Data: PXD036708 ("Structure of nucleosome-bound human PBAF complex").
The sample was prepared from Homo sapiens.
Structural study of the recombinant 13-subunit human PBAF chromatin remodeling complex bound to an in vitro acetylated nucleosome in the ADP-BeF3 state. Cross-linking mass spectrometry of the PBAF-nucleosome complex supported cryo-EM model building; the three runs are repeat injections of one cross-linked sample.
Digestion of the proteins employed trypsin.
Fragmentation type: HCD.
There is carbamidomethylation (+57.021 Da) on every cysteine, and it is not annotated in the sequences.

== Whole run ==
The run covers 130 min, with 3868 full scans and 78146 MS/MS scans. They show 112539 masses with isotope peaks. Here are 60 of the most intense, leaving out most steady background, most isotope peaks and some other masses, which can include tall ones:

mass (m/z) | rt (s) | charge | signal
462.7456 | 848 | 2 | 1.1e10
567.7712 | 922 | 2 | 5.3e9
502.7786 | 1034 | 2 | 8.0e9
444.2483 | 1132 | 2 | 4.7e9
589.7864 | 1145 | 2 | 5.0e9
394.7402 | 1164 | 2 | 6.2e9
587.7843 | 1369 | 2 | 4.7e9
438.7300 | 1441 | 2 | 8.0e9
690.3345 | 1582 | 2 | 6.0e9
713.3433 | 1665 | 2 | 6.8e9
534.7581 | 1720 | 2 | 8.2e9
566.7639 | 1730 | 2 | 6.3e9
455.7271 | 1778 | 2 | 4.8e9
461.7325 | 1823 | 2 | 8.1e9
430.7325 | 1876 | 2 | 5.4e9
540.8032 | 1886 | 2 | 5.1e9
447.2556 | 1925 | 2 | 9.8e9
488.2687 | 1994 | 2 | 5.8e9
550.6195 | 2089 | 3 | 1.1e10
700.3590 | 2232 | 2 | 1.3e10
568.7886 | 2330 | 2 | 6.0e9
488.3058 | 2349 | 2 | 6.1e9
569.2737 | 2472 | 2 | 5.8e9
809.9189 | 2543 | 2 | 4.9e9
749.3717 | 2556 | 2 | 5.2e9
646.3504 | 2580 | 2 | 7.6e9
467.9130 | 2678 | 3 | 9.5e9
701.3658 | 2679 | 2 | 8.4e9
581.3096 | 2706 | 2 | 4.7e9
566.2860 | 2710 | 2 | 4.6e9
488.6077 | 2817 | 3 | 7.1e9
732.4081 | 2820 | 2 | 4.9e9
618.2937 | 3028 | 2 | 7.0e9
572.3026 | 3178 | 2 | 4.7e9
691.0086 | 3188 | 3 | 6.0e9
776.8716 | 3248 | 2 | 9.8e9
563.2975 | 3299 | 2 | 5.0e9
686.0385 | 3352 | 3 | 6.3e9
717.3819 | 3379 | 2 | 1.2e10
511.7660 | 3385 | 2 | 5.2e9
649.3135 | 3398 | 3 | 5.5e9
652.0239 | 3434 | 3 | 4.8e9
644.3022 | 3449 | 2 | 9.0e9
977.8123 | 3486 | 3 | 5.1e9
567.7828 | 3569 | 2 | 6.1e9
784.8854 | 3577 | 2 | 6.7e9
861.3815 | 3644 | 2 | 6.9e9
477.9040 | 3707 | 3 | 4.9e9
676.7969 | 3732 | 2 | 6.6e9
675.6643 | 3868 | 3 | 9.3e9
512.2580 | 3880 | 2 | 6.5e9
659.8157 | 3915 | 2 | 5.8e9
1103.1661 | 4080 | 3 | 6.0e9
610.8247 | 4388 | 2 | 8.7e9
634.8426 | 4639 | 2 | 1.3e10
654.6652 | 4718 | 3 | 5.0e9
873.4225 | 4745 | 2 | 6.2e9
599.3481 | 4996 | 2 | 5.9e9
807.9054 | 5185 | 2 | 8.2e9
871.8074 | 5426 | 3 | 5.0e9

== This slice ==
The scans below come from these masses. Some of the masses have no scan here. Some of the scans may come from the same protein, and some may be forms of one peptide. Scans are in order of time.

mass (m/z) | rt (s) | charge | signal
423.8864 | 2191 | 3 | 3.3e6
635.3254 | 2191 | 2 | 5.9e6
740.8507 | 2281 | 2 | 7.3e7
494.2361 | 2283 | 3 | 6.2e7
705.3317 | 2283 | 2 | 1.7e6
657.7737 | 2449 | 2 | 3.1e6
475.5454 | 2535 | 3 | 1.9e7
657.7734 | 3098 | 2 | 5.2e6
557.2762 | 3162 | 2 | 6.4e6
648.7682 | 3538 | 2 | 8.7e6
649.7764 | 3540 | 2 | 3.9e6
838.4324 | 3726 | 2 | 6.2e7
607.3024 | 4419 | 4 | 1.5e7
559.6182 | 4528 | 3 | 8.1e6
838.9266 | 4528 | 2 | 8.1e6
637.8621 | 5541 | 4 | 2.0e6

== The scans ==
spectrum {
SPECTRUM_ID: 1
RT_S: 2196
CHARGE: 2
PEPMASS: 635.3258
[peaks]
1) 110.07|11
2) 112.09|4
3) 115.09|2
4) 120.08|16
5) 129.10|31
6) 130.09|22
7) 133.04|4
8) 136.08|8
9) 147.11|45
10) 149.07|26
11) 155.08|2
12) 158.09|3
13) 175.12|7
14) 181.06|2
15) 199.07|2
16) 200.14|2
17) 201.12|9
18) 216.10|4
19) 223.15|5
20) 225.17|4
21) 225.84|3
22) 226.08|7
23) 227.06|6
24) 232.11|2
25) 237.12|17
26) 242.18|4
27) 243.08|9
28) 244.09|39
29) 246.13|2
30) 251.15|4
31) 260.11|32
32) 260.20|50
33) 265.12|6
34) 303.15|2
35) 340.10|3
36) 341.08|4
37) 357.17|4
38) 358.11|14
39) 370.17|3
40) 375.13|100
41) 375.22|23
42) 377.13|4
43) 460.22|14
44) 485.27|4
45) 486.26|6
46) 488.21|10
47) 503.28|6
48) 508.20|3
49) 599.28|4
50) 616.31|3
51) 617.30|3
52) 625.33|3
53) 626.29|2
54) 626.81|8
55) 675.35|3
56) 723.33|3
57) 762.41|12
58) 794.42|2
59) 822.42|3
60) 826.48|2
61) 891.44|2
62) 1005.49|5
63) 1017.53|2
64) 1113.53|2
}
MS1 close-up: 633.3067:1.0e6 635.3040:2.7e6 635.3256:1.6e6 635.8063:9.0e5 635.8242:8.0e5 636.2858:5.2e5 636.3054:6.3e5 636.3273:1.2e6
First choice: RLNGYAFCIR
Conf.: 90%
Also possible: none close
Protein: INO80 complex subunit D (INO80D, Q53TQ3)
Peak annotations: 175.12 y1 | 1113.53 y9 | 675.35 b6 | 822.42 b7 | 158.09 y1-NH3 | 626.81 prec-NH3 2+ | 112.09 imm R-NH3 | 120.08 imm F | 133.04 imm C(cam) | 136.08 imm Y

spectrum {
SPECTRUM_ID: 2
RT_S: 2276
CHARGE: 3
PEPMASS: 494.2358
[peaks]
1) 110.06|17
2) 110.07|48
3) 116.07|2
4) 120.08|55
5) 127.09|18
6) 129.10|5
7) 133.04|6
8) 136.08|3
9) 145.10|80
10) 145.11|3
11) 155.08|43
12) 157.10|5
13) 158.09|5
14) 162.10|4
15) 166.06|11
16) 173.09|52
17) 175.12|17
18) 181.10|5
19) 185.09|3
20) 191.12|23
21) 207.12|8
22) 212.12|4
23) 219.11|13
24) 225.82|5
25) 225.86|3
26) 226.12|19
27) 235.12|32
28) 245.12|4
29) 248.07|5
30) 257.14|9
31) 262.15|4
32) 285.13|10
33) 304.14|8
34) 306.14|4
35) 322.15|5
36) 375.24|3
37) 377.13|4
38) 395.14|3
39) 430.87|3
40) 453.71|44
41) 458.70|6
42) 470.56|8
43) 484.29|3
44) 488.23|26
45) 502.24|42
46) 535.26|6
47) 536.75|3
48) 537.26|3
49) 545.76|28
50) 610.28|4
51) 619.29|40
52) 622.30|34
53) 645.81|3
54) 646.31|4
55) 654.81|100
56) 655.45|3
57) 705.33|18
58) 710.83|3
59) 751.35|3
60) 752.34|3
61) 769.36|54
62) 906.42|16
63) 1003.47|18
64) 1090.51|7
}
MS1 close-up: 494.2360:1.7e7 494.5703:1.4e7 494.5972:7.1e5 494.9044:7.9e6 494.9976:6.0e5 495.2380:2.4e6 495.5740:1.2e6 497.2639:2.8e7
First choice: ATAFSPHFSCISR
Conf.: 99%
Also possible: none close
Protein: INO80 complex subunit D (INO80D, Q53TQ3)
Peak annotations: 175.12 y1 | 262.15 y2 | 375.24 y3 | 535.26 y4 | 622.30 y5 | 769.36 y6 | 906.42 y7 | 453.71 y7 2+ | 1003.47 y8 | 502.24 y8 2+ | 1090.51 y9 | 545.76 y9 2+ | 619.29 y10 2+ | 654.81 y11 2+ | 705.33 y12 2+ | 470.56 y12 3+ | 173.09 b2 | 610.28 b11 2+ | 158.09 y1-NH3 | 245.12 y2-NH3 | 751.35 y6-H2O | 752.34 y6-NH3 | 536.75 y9-H2O 2+ | 645.81 y11-H2O 2+ | 155.08 b2-H2O | 226.12 b3-H2O | 145.10 a2 | 488.23 prec-H2O 3+ | 157.10 int. SP-CO | 185.09 int. SP | 191.12 int. AF-CO | 207.12 int. PH-CO | 219.11 int. AF | 235.12 int. PH | 248.07 int. SC | 257.14 int. HF-CO | 285.13 int. HF | 304.14 int. SPH-H2O | 306.14 int. AFS | 322.15 int. SPH | 377.13 int. FSC-H2O | 395.14 int. FSC | 110.07 imm H | 120.08 imm F | 133.04 imm C(cam) | 537.26 y9-H2O 2+ isotope | 646.31 y11-H2O 2+ isotope

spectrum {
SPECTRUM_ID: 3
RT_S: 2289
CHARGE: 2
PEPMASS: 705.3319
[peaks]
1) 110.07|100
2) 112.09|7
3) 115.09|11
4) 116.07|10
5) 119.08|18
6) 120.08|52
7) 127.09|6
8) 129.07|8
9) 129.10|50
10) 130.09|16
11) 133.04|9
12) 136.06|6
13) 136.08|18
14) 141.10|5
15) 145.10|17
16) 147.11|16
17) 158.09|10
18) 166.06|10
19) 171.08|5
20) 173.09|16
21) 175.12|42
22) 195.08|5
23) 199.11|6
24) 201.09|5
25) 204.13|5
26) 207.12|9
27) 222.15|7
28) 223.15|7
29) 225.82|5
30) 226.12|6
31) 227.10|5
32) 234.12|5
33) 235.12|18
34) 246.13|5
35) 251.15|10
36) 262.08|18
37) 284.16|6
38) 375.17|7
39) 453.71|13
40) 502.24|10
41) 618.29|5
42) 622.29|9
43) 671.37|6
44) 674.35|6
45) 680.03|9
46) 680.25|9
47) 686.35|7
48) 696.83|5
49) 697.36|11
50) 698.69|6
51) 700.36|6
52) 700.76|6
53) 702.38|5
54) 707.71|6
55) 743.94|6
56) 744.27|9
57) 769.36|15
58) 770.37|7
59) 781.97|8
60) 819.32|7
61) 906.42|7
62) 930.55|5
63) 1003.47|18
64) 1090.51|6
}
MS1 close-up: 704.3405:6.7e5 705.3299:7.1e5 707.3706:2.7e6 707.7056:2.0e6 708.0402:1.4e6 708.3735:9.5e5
Compared with scan 2, the neutral mass is about 71.04 Da lighter. The two peak together, so the shorter may have broken off the longer in the ion source. The peaks in common include scan 2's y1, y5, y6, y7, y7 2+, y8, y8 2+ and y9.
First choice: TAFSPHFSCISR
Conf.: 99%
Also possible: none close
Protein: INO80 complex subunit D (INO80D, Q53TQ3)
Peak annotations: 175.12 y1 | 622.29 y5 | 769.36 y6 | 906.42 y7 | 453.71 y7 2+ | 1003.47 y8 | 502.24 y8 2+ | 1090.51 y9 | 173.09 b2 | 158.09 y1-NH3 | 145.10 a2 | 207.12 int. PH-CO | 235.12 int. PH | 110.07 imm H | 112.09 imm R-NH3 | 120.08 imm F | 133.04 imm C(cam)

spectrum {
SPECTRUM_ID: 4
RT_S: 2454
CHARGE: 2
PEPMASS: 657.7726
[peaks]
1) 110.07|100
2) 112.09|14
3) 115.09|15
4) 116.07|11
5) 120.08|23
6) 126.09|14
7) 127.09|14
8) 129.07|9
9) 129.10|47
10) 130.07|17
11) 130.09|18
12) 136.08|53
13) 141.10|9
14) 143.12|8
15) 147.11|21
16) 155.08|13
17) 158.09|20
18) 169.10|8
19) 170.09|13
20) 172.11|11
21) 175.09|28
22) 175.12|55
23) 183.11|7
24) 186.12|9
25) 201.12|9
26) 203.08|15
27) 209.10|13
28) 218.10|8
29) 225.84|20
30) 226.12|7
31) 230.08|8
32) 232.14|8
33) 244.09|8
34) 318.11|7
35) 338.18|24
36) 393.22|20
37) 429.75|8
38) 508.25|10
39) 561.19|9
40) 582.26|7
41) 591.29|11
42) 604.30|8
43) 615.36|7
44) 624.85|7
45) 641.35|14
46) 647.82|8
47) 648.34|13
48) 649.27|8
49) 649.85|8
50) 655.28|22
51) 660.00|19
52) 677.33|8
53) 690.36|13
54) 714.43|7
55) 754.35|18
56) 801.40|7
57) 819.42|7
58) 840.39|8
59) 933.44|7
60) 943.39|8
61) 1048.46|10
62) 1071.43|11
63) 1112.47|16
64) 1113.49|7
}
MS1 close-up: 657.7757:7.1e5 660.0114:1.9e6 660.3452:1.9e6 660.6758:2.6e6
First choice: MADNEVM[Oxidation]DAFR
Conf.: 99%
Also possible: none close
Protein: Transcriptional adapter 3 (TADA3, O75528)
Peak annotations: 175.12 y1 | 393.22 y3 | 508.25 y4 | 655.28 y5 | 754.35 y6 | 1112.47 y9 | 203.08 b2 | 318.11 b3 | 561.19 b5 | 158.09 y1-NH3 | 690.36 y6-CH4SO | 933.44 y8-CH4SO | 1048.46 y9-CH4SO | 175.09 a2 | 112.09 imm R-NH3 | 120.08 imm F

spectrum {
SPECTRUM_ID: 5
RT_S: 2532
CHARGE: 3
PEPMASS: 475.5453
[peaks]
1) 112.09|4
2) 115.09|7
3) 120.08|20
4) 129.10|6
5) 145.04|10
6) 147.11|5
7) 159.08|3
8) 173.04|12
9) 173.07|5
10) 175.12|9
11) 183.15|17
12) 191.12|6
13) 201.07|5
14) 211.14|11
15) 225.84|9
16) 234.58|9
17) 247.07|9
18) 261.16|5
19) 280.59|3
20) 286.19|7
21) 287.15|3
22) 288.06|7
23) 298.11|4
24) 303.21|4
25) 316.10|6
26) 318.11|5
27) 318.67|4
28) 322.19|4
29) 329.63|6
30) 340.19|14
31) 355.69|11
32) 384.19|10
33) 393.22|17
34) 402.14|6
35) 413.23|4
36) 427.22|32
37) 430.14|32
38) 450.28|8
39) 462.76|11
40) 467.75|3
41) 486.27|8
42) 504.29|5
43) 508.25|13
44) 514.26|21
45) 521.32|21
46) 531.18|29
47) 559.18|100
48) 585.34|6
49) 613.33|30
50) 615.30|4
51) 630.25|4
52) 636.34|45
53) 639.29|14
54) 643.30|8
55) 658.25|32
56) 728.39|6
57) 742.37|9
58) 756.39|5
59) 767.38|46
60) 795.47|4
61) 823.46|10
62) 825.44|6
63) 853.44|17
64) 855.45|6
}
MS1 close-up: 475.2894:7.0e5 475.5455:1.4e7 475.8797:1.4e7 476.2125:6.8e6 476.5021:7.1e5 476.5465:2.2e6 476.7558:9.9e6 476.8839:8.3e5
First choice: M[Oxidation]AD[Dehydrated]NEVMDAFRK
Conf.: 75%
Also possible: none close
Protein: Transcriptional adapter 3 (TADA3, O75528), if the peptide is right
Peak annotations: 147.11 y1 | 303.21 y2 | 450.28 y3 | 521.32 y4 | 261.16 y4 2+ | 636.34 y5 | 318.67 y5 2+ | 767.38 y6 | 384.19 y6 2+ | 639.29 y11 2+ | 316.10 b3 | 430.14 b4 | 559.18 b5 | 658.25 b6 | 129.10 y1-H2O | 286.19 y2-NH3 | 504.29 y4-NH3 | 201.07 b2-H2O | 402.14 a4 | 531.18 a5 | 630.25 a6 | 247.07 int. MD | 318.11 int. MDA | 112.09 imm R-NH3 | 120.08 imm F

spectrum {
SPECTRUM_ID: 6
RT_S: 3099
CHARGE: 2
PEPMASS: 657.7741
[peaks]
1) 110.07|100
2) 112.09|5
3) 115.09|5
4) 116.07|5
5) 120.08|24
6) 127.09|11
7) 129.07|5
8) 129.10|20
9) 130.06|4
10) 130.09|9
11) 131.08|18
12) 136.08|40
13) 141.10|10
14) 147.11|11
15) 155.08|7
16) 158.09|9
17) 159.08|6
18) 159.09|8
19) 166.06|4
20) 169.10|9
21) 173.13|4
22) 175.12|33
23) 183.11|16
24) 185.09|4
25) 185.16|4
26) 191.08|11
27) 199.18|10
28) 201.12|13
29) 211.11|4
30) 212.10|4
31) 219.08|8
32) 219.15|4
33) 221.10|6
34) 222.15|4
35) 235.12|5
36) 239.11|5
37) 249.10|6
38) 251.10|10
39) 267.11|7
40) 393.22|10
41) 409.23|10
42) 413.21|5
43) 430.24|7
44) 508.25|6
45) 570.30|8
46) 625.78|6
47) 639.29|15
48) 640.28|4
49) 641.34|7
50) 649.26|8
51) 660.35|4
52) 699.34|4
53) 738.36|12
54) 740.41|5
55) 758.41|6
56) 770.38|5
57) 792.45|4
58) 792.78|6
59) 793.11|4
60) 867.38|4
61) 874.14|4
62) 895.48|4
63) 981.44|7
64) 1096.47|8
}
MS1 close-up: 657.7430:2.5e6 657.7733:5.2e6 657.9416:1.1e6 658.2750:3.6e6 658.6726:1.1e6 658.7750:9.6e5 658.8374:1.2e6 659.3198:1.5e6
The same precursor as scan 4, but 11 min later. A modification may sit on another residue here, which would move the fragments between the two sites. The peaks in common include scan 4's y1, y3 and y4.
First choice: M[Oxidation]ADNEVMDAFR
Conf.: 99%
Also possible: none close
Protein: Transcriptional adapter 3 (TADA3, O75528)
Peak annotations: 175.12 y1 | 393.22 y3 | 508.25 y4 | 639.29 y5 | 738.36 y6 | 981.44 y8 | 1096.47 y9 | 219.08 b2 | 158.09 y1-NH3 | 155.08 b2-CH4SO | 191.08 a2 | 625.78 prec-CH4SO 2+ | 649.26 prec-NH3 2+ | 112.09 imm R-NH3 | 120.08 imm F

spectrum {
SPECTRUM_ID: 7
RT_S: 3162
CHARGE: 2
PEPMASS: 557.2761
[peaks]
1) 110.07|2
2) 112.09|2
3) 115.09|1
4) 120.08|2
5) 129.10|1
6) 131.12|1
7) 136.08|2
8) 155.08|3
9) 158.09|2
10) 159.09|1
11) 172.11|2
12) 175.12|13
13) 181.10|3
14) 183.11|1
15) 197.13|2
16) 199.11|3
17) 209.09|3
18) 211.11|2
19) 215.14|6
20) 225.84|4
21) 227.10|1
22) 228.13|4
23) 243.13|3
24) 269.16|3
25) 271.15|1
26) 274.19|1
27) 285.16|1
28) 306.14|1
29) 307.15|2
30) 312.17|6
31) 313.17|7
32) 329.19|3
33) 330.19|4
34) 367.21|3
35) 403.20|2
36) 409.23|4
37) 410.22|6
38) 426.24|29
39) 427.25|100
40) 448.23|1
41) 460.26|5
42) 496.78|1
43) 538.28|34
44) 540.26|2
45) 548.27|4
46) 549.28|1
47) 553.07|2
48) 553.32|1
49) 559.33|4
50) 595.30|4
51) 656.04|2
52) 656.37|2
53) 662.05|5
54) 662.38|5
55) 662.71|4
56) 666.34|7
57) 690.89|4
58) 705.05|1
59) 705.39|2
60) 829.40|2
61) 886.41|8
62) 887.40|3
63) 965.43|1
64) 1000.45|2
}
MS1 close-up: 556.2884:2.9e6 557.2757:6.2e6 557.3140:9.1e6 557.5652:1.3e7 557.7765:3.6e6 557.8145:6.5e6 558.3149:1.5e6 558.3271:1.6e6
First choice: LNGYAFCIR
Conf.: 99%
Also possible: none close
Protein: INO80 complex subunit D (INO80D, Q53TQ3)
Peak annotations: 175.12 y1 | 448.23 y3 | 595.30 y4 | 666.34 y5 | 829.40 y6 | 886.41 y7 | 1000.45 y8 | 228.13 b2 | 285.16 b3 | 158.09 y1-NH3 | 211.11 b2-NH3 | 548.27 prec-H2O 2+ | 112.09 imm R-NH3 | 120.08 imm F | 136.08 imm Y

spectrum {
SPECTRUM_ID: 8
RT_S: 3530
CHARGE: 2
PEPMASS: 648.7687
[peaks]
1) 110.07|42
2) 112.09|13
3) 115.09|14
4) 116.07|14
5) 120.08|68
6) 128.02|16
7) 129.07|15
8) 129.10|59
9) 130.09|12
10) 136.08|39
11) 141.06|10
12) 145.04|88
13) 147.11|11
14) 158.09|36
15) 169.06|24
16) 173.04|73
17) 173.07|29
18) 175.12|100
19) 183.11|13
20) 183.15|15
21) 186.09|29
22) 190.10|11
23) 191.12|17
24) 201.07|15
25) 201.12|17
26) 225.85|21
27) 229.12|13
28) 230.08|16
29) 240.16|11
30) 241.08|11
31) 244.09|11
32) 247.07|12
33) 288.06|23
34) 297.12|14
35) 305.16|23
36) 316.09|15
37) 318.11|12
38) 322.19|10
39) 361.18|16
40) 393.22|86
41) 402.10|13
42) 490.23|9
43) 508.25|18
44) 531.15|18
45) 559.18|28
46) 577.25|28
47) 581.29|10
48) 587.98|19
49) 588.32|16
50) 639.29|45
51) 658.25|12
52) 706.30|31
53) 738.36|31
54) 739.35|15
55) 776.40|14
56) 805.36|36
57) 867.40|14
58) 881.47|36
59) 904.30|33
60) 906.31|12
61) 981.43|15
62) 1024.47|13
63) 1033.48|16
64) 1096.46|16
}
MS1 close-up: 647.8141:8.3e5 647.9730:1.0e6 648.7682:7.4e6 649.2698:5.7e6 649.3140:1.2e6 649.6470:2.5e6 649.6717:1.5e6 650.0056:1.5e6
First choice: unidentified

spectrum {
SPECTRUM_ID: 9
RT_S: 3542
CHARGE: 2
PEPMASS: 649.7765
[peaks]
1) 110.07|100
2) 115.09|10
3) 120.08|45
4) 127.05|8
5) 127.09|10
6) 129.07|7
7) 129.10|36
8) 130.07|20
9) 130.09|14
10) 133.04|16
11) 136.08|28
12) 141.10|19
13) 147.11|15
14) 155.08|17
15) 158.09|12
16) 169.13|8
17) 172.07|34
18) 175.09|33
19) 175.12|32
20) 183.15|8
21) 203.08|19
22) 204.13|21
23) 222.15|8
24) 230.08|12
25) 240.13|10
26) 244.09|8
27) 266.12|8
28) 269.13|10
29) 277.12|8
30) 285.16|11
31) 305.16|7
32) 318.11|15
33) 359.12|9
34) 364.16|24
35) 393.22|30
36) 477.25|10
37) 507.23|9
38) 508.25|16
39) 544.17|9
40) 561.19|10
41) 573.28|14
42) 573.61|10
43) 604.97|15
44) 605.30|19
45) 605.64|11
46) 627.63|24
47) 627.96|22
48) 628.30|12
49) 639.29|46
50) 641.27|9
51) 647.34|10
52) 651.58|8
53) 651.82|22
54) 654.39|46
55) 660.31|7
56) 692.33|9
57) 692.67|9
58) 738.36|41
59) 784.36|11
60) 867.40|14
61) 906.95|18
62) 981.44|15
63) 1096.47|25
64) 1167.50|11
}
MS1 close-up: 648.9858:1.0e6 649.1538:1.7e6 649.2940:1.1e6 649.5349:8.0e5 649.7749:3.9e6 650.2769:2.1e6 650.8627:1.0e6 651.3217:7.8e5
Compared with scan 4, this peptide measures about 15.99 Da lighter. The peaks in common include scan 4's b2, b3, b5, y1, y3 and y4. Shifted by that mass: that scan's y5 to 639.29, y6 to 738.36, y9 to 1096.47.
First choice: MADNEVMDAFR
Conf.: 99%
Also possible: none close
Protein: Transcriptional adapter 3 (TADA3, O75528)
Peak annotations: 175.12 y1 | 393.22 y3 | 508.25 y4 | 639.29 y5 | 738.36 y6 | 867.40 y7 | 981.44 y8 | 1096.47 y9 | 1167.50 y10 | 203.08 b2 | 318.11 b3 | 561.19 b5 | 158.09 y1-NH3 | 305.16 y2-NH3 | 544.17 b5-NH3 | 175.09 a2 | 359.12 int. DNE | 120.08 imm F

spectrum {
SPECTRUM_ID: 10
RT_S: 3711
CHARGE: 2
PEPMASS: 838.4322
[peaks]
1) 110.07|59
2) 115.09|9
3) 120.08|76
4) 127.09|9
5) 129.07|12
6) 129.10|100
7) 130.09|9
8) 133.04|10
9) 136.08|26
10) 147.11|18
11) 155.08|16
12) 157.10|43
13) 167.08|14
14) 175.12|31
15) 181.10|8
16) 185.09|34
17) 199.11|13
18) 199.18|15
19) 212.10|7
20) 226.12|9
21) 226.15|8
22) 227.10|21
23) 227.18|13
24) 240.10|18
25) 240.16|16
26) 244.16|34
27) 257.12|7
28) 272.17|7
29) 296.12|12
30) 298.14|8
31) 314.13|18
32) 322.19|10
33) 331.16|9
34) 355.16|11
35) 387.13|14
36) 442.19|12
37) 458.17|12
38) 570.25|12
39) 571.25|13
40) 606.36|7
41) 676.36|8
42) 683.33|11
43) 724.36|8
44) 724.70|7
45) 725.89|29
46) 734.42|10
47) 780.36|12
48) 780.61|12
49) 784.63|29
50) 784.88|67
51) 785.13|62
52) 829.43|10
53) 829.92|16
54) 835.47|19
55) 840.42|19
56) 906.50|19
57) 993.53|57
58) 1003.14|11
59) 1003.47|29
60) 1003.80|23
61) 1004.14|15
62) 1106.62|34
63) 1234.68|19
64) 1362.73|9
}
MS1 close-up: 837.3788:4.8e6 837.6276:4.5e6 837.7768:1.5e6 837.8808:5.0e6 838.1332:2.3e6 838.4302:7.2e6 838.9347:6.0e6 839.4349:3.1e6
First choice: YCNSHLQVLGFIPK
Conf.: 60%
Also possible: none close
Protein: INO80 complex subunit D (INO80D, Q53TQ3), if the peptide is right
Peak annotations: 147.11 y1 | 244.16 y2 | 129.10 y1-H2O | 130.09 y1-NH3 | 226.15 y2-H2O | 829.43 prec-H2O 2+ | 829.92 prec-NH3 2+ | 110.07 imm H | 120.08 imm F | 133.04 imm C(cam) | 136.08 imm Y

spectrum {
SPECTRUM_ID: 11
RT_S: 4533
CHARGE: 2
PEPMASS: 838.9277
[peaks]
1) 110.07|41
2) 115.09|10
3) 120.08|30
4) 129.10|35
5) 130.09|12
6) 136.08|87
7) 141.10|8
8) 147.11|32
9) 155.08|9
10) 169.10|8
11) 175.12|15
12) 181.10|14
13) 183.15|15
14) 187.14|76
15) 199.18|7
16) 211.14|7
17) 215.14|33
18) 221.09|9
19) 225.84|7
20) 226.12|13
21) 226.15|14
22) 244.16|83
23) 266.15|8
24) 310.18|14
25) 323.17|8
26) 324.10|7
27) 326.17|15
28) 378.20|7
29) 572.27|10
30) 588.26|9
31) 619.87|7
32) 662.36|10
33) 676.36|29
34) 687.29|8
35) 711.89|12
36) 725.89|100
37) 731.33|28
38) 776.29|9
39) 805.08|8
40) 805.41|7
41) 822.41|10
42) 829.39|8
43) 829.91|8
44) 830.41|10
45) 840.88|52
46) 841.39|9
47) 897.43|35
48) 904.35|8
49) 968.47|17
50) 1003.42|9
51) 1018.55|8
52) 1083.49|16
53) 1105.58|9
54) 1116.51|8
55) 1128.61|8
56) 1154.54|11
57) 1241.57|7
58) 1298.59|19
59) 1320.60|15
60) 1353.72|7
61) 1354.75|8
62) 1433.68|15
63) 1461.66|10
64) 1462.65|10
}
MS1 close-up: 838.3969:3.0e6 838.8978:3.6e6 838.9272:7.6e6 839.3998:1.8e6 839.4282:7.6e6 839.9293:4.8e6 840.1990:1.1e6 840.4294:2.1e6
First choice: YCN[Deamidated]SHLQVLGFIPK
Conf.: 90%
Also possible: none close
Protein: INO80 complex subunit D (INO80D, Q53TQ3)
Peak annotations: 147.11 y1 | 244.16 y2 | 619.87 y11 2+ | 324.10 b2 | 904.35 b7 | 1003.42 b8 | 1116.51 b9 | 1320.60 b11 | 1433.68 b12 | 129.10 y1-H2O | 130.09 y1-NH3 | 226.15 y2-H2O | 830.41 prec-NH3 2+ | 110.07 imm H | 120.08 imm F | 136.08 imm Y

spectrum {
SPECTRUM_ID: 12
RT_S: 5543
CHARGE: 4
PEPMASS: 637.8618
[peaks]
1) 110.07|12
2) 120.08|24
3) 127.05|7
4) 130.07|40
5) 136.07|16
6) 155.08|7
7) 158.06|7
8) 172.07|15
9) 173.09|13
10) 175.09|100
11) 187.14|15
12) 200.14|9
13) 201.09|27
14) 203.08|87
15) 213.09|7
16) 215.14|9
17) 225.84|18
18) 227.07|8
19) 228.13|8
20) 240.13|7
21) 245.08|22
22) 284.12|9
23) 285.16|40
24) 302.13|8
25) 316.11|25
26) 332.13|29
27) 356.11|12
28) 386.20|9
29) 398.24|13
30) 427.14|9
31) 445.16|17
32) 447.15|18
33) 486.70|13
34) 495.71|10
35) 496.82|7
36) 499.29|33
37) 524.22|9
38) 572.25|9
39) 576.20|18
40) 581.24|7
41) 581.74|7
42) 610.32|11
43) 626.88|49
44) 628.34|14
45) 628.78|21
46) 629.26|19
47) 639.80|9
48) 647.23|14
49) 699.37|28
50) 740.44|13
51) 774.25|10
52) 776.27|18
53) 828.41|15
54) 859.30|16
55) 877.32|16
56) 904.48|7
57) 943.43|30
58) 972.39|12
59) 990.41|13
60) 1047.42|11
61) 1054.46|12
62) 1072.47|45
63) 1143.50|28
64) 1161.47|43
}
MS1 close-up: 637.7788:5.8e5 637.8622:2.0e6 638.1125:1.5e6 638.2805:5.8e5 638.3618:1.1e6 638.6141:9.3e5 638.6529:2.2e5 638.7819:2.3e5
First choice: IHVVDSGLTFNLPYPLILRPQR
Conf.: 60%
Also possible: none close
Protein: Cytosolic phospholipase A2 (PLA2G4A, P47712), if the peptide is right
Peak annotations: 496.82 y8 2+ | 626.88 y10 2+ | 740.44 y12 2+ | 904.48 b9-H2O | 110.07 imm H | 120.08 imm F | 136.07 imm Y

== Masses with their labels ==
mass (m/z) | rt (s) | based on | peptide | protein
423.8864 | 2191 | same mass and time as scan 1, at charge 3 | RLNGYAFCIR | INO80D
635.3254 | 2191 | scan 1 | RLNGYAFCIR | INO80D
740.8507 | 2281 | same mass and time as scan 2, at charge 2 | ATAFSPHFSCISR | INO80D
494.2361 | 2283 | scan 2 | ATAFSPHFSCISR | INO80D
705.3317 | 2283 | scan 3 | TAFSPHFSCISR | INO80D
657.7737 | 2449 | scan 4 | MADNEVM[Oxidation]DAFR | TADA3
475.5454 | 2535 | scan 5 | M[Oxidation]AD[Dehydrated]NEVMDAFRK (uncertain) | TADA3, if the peptide is right
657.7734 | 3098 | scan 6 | M[Oxidation]ADNEVMDAFR | TADA3
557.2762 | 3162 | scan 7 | LNGYAFCIR | INO80D
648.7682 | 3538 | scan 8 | unknown | -
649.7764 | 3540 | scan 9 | MADNEVMDAFR | TADA3
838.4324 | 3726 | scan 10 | YCNSHLQVLGFIPK (uncertain) | INO80D, if the peptide is right
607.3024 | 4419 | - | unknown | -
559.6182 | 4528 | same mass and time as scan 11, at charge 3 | YCN[Deamidated]SHLQVLGFIPK | INO80D
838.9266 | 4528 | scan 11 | YCN[Deamidated]SHLQVLGFIPK | INO80D
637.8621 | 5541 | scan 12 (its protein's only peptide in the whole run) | IHVVDSGLTFNLPYPLILRPQR (uncertain) | PLA2G4A, if the peptide is right (rests on one peptide)

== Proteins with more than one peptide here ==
- Scans 1, 2, 3, 7 and 11: 5 peptides of INO80 complex subunit D (INO80D, Q53TQ3). These scans cover residues 29-38, 74-87 and 287-299 of its 1027 residues. Scan 10 may belong here too.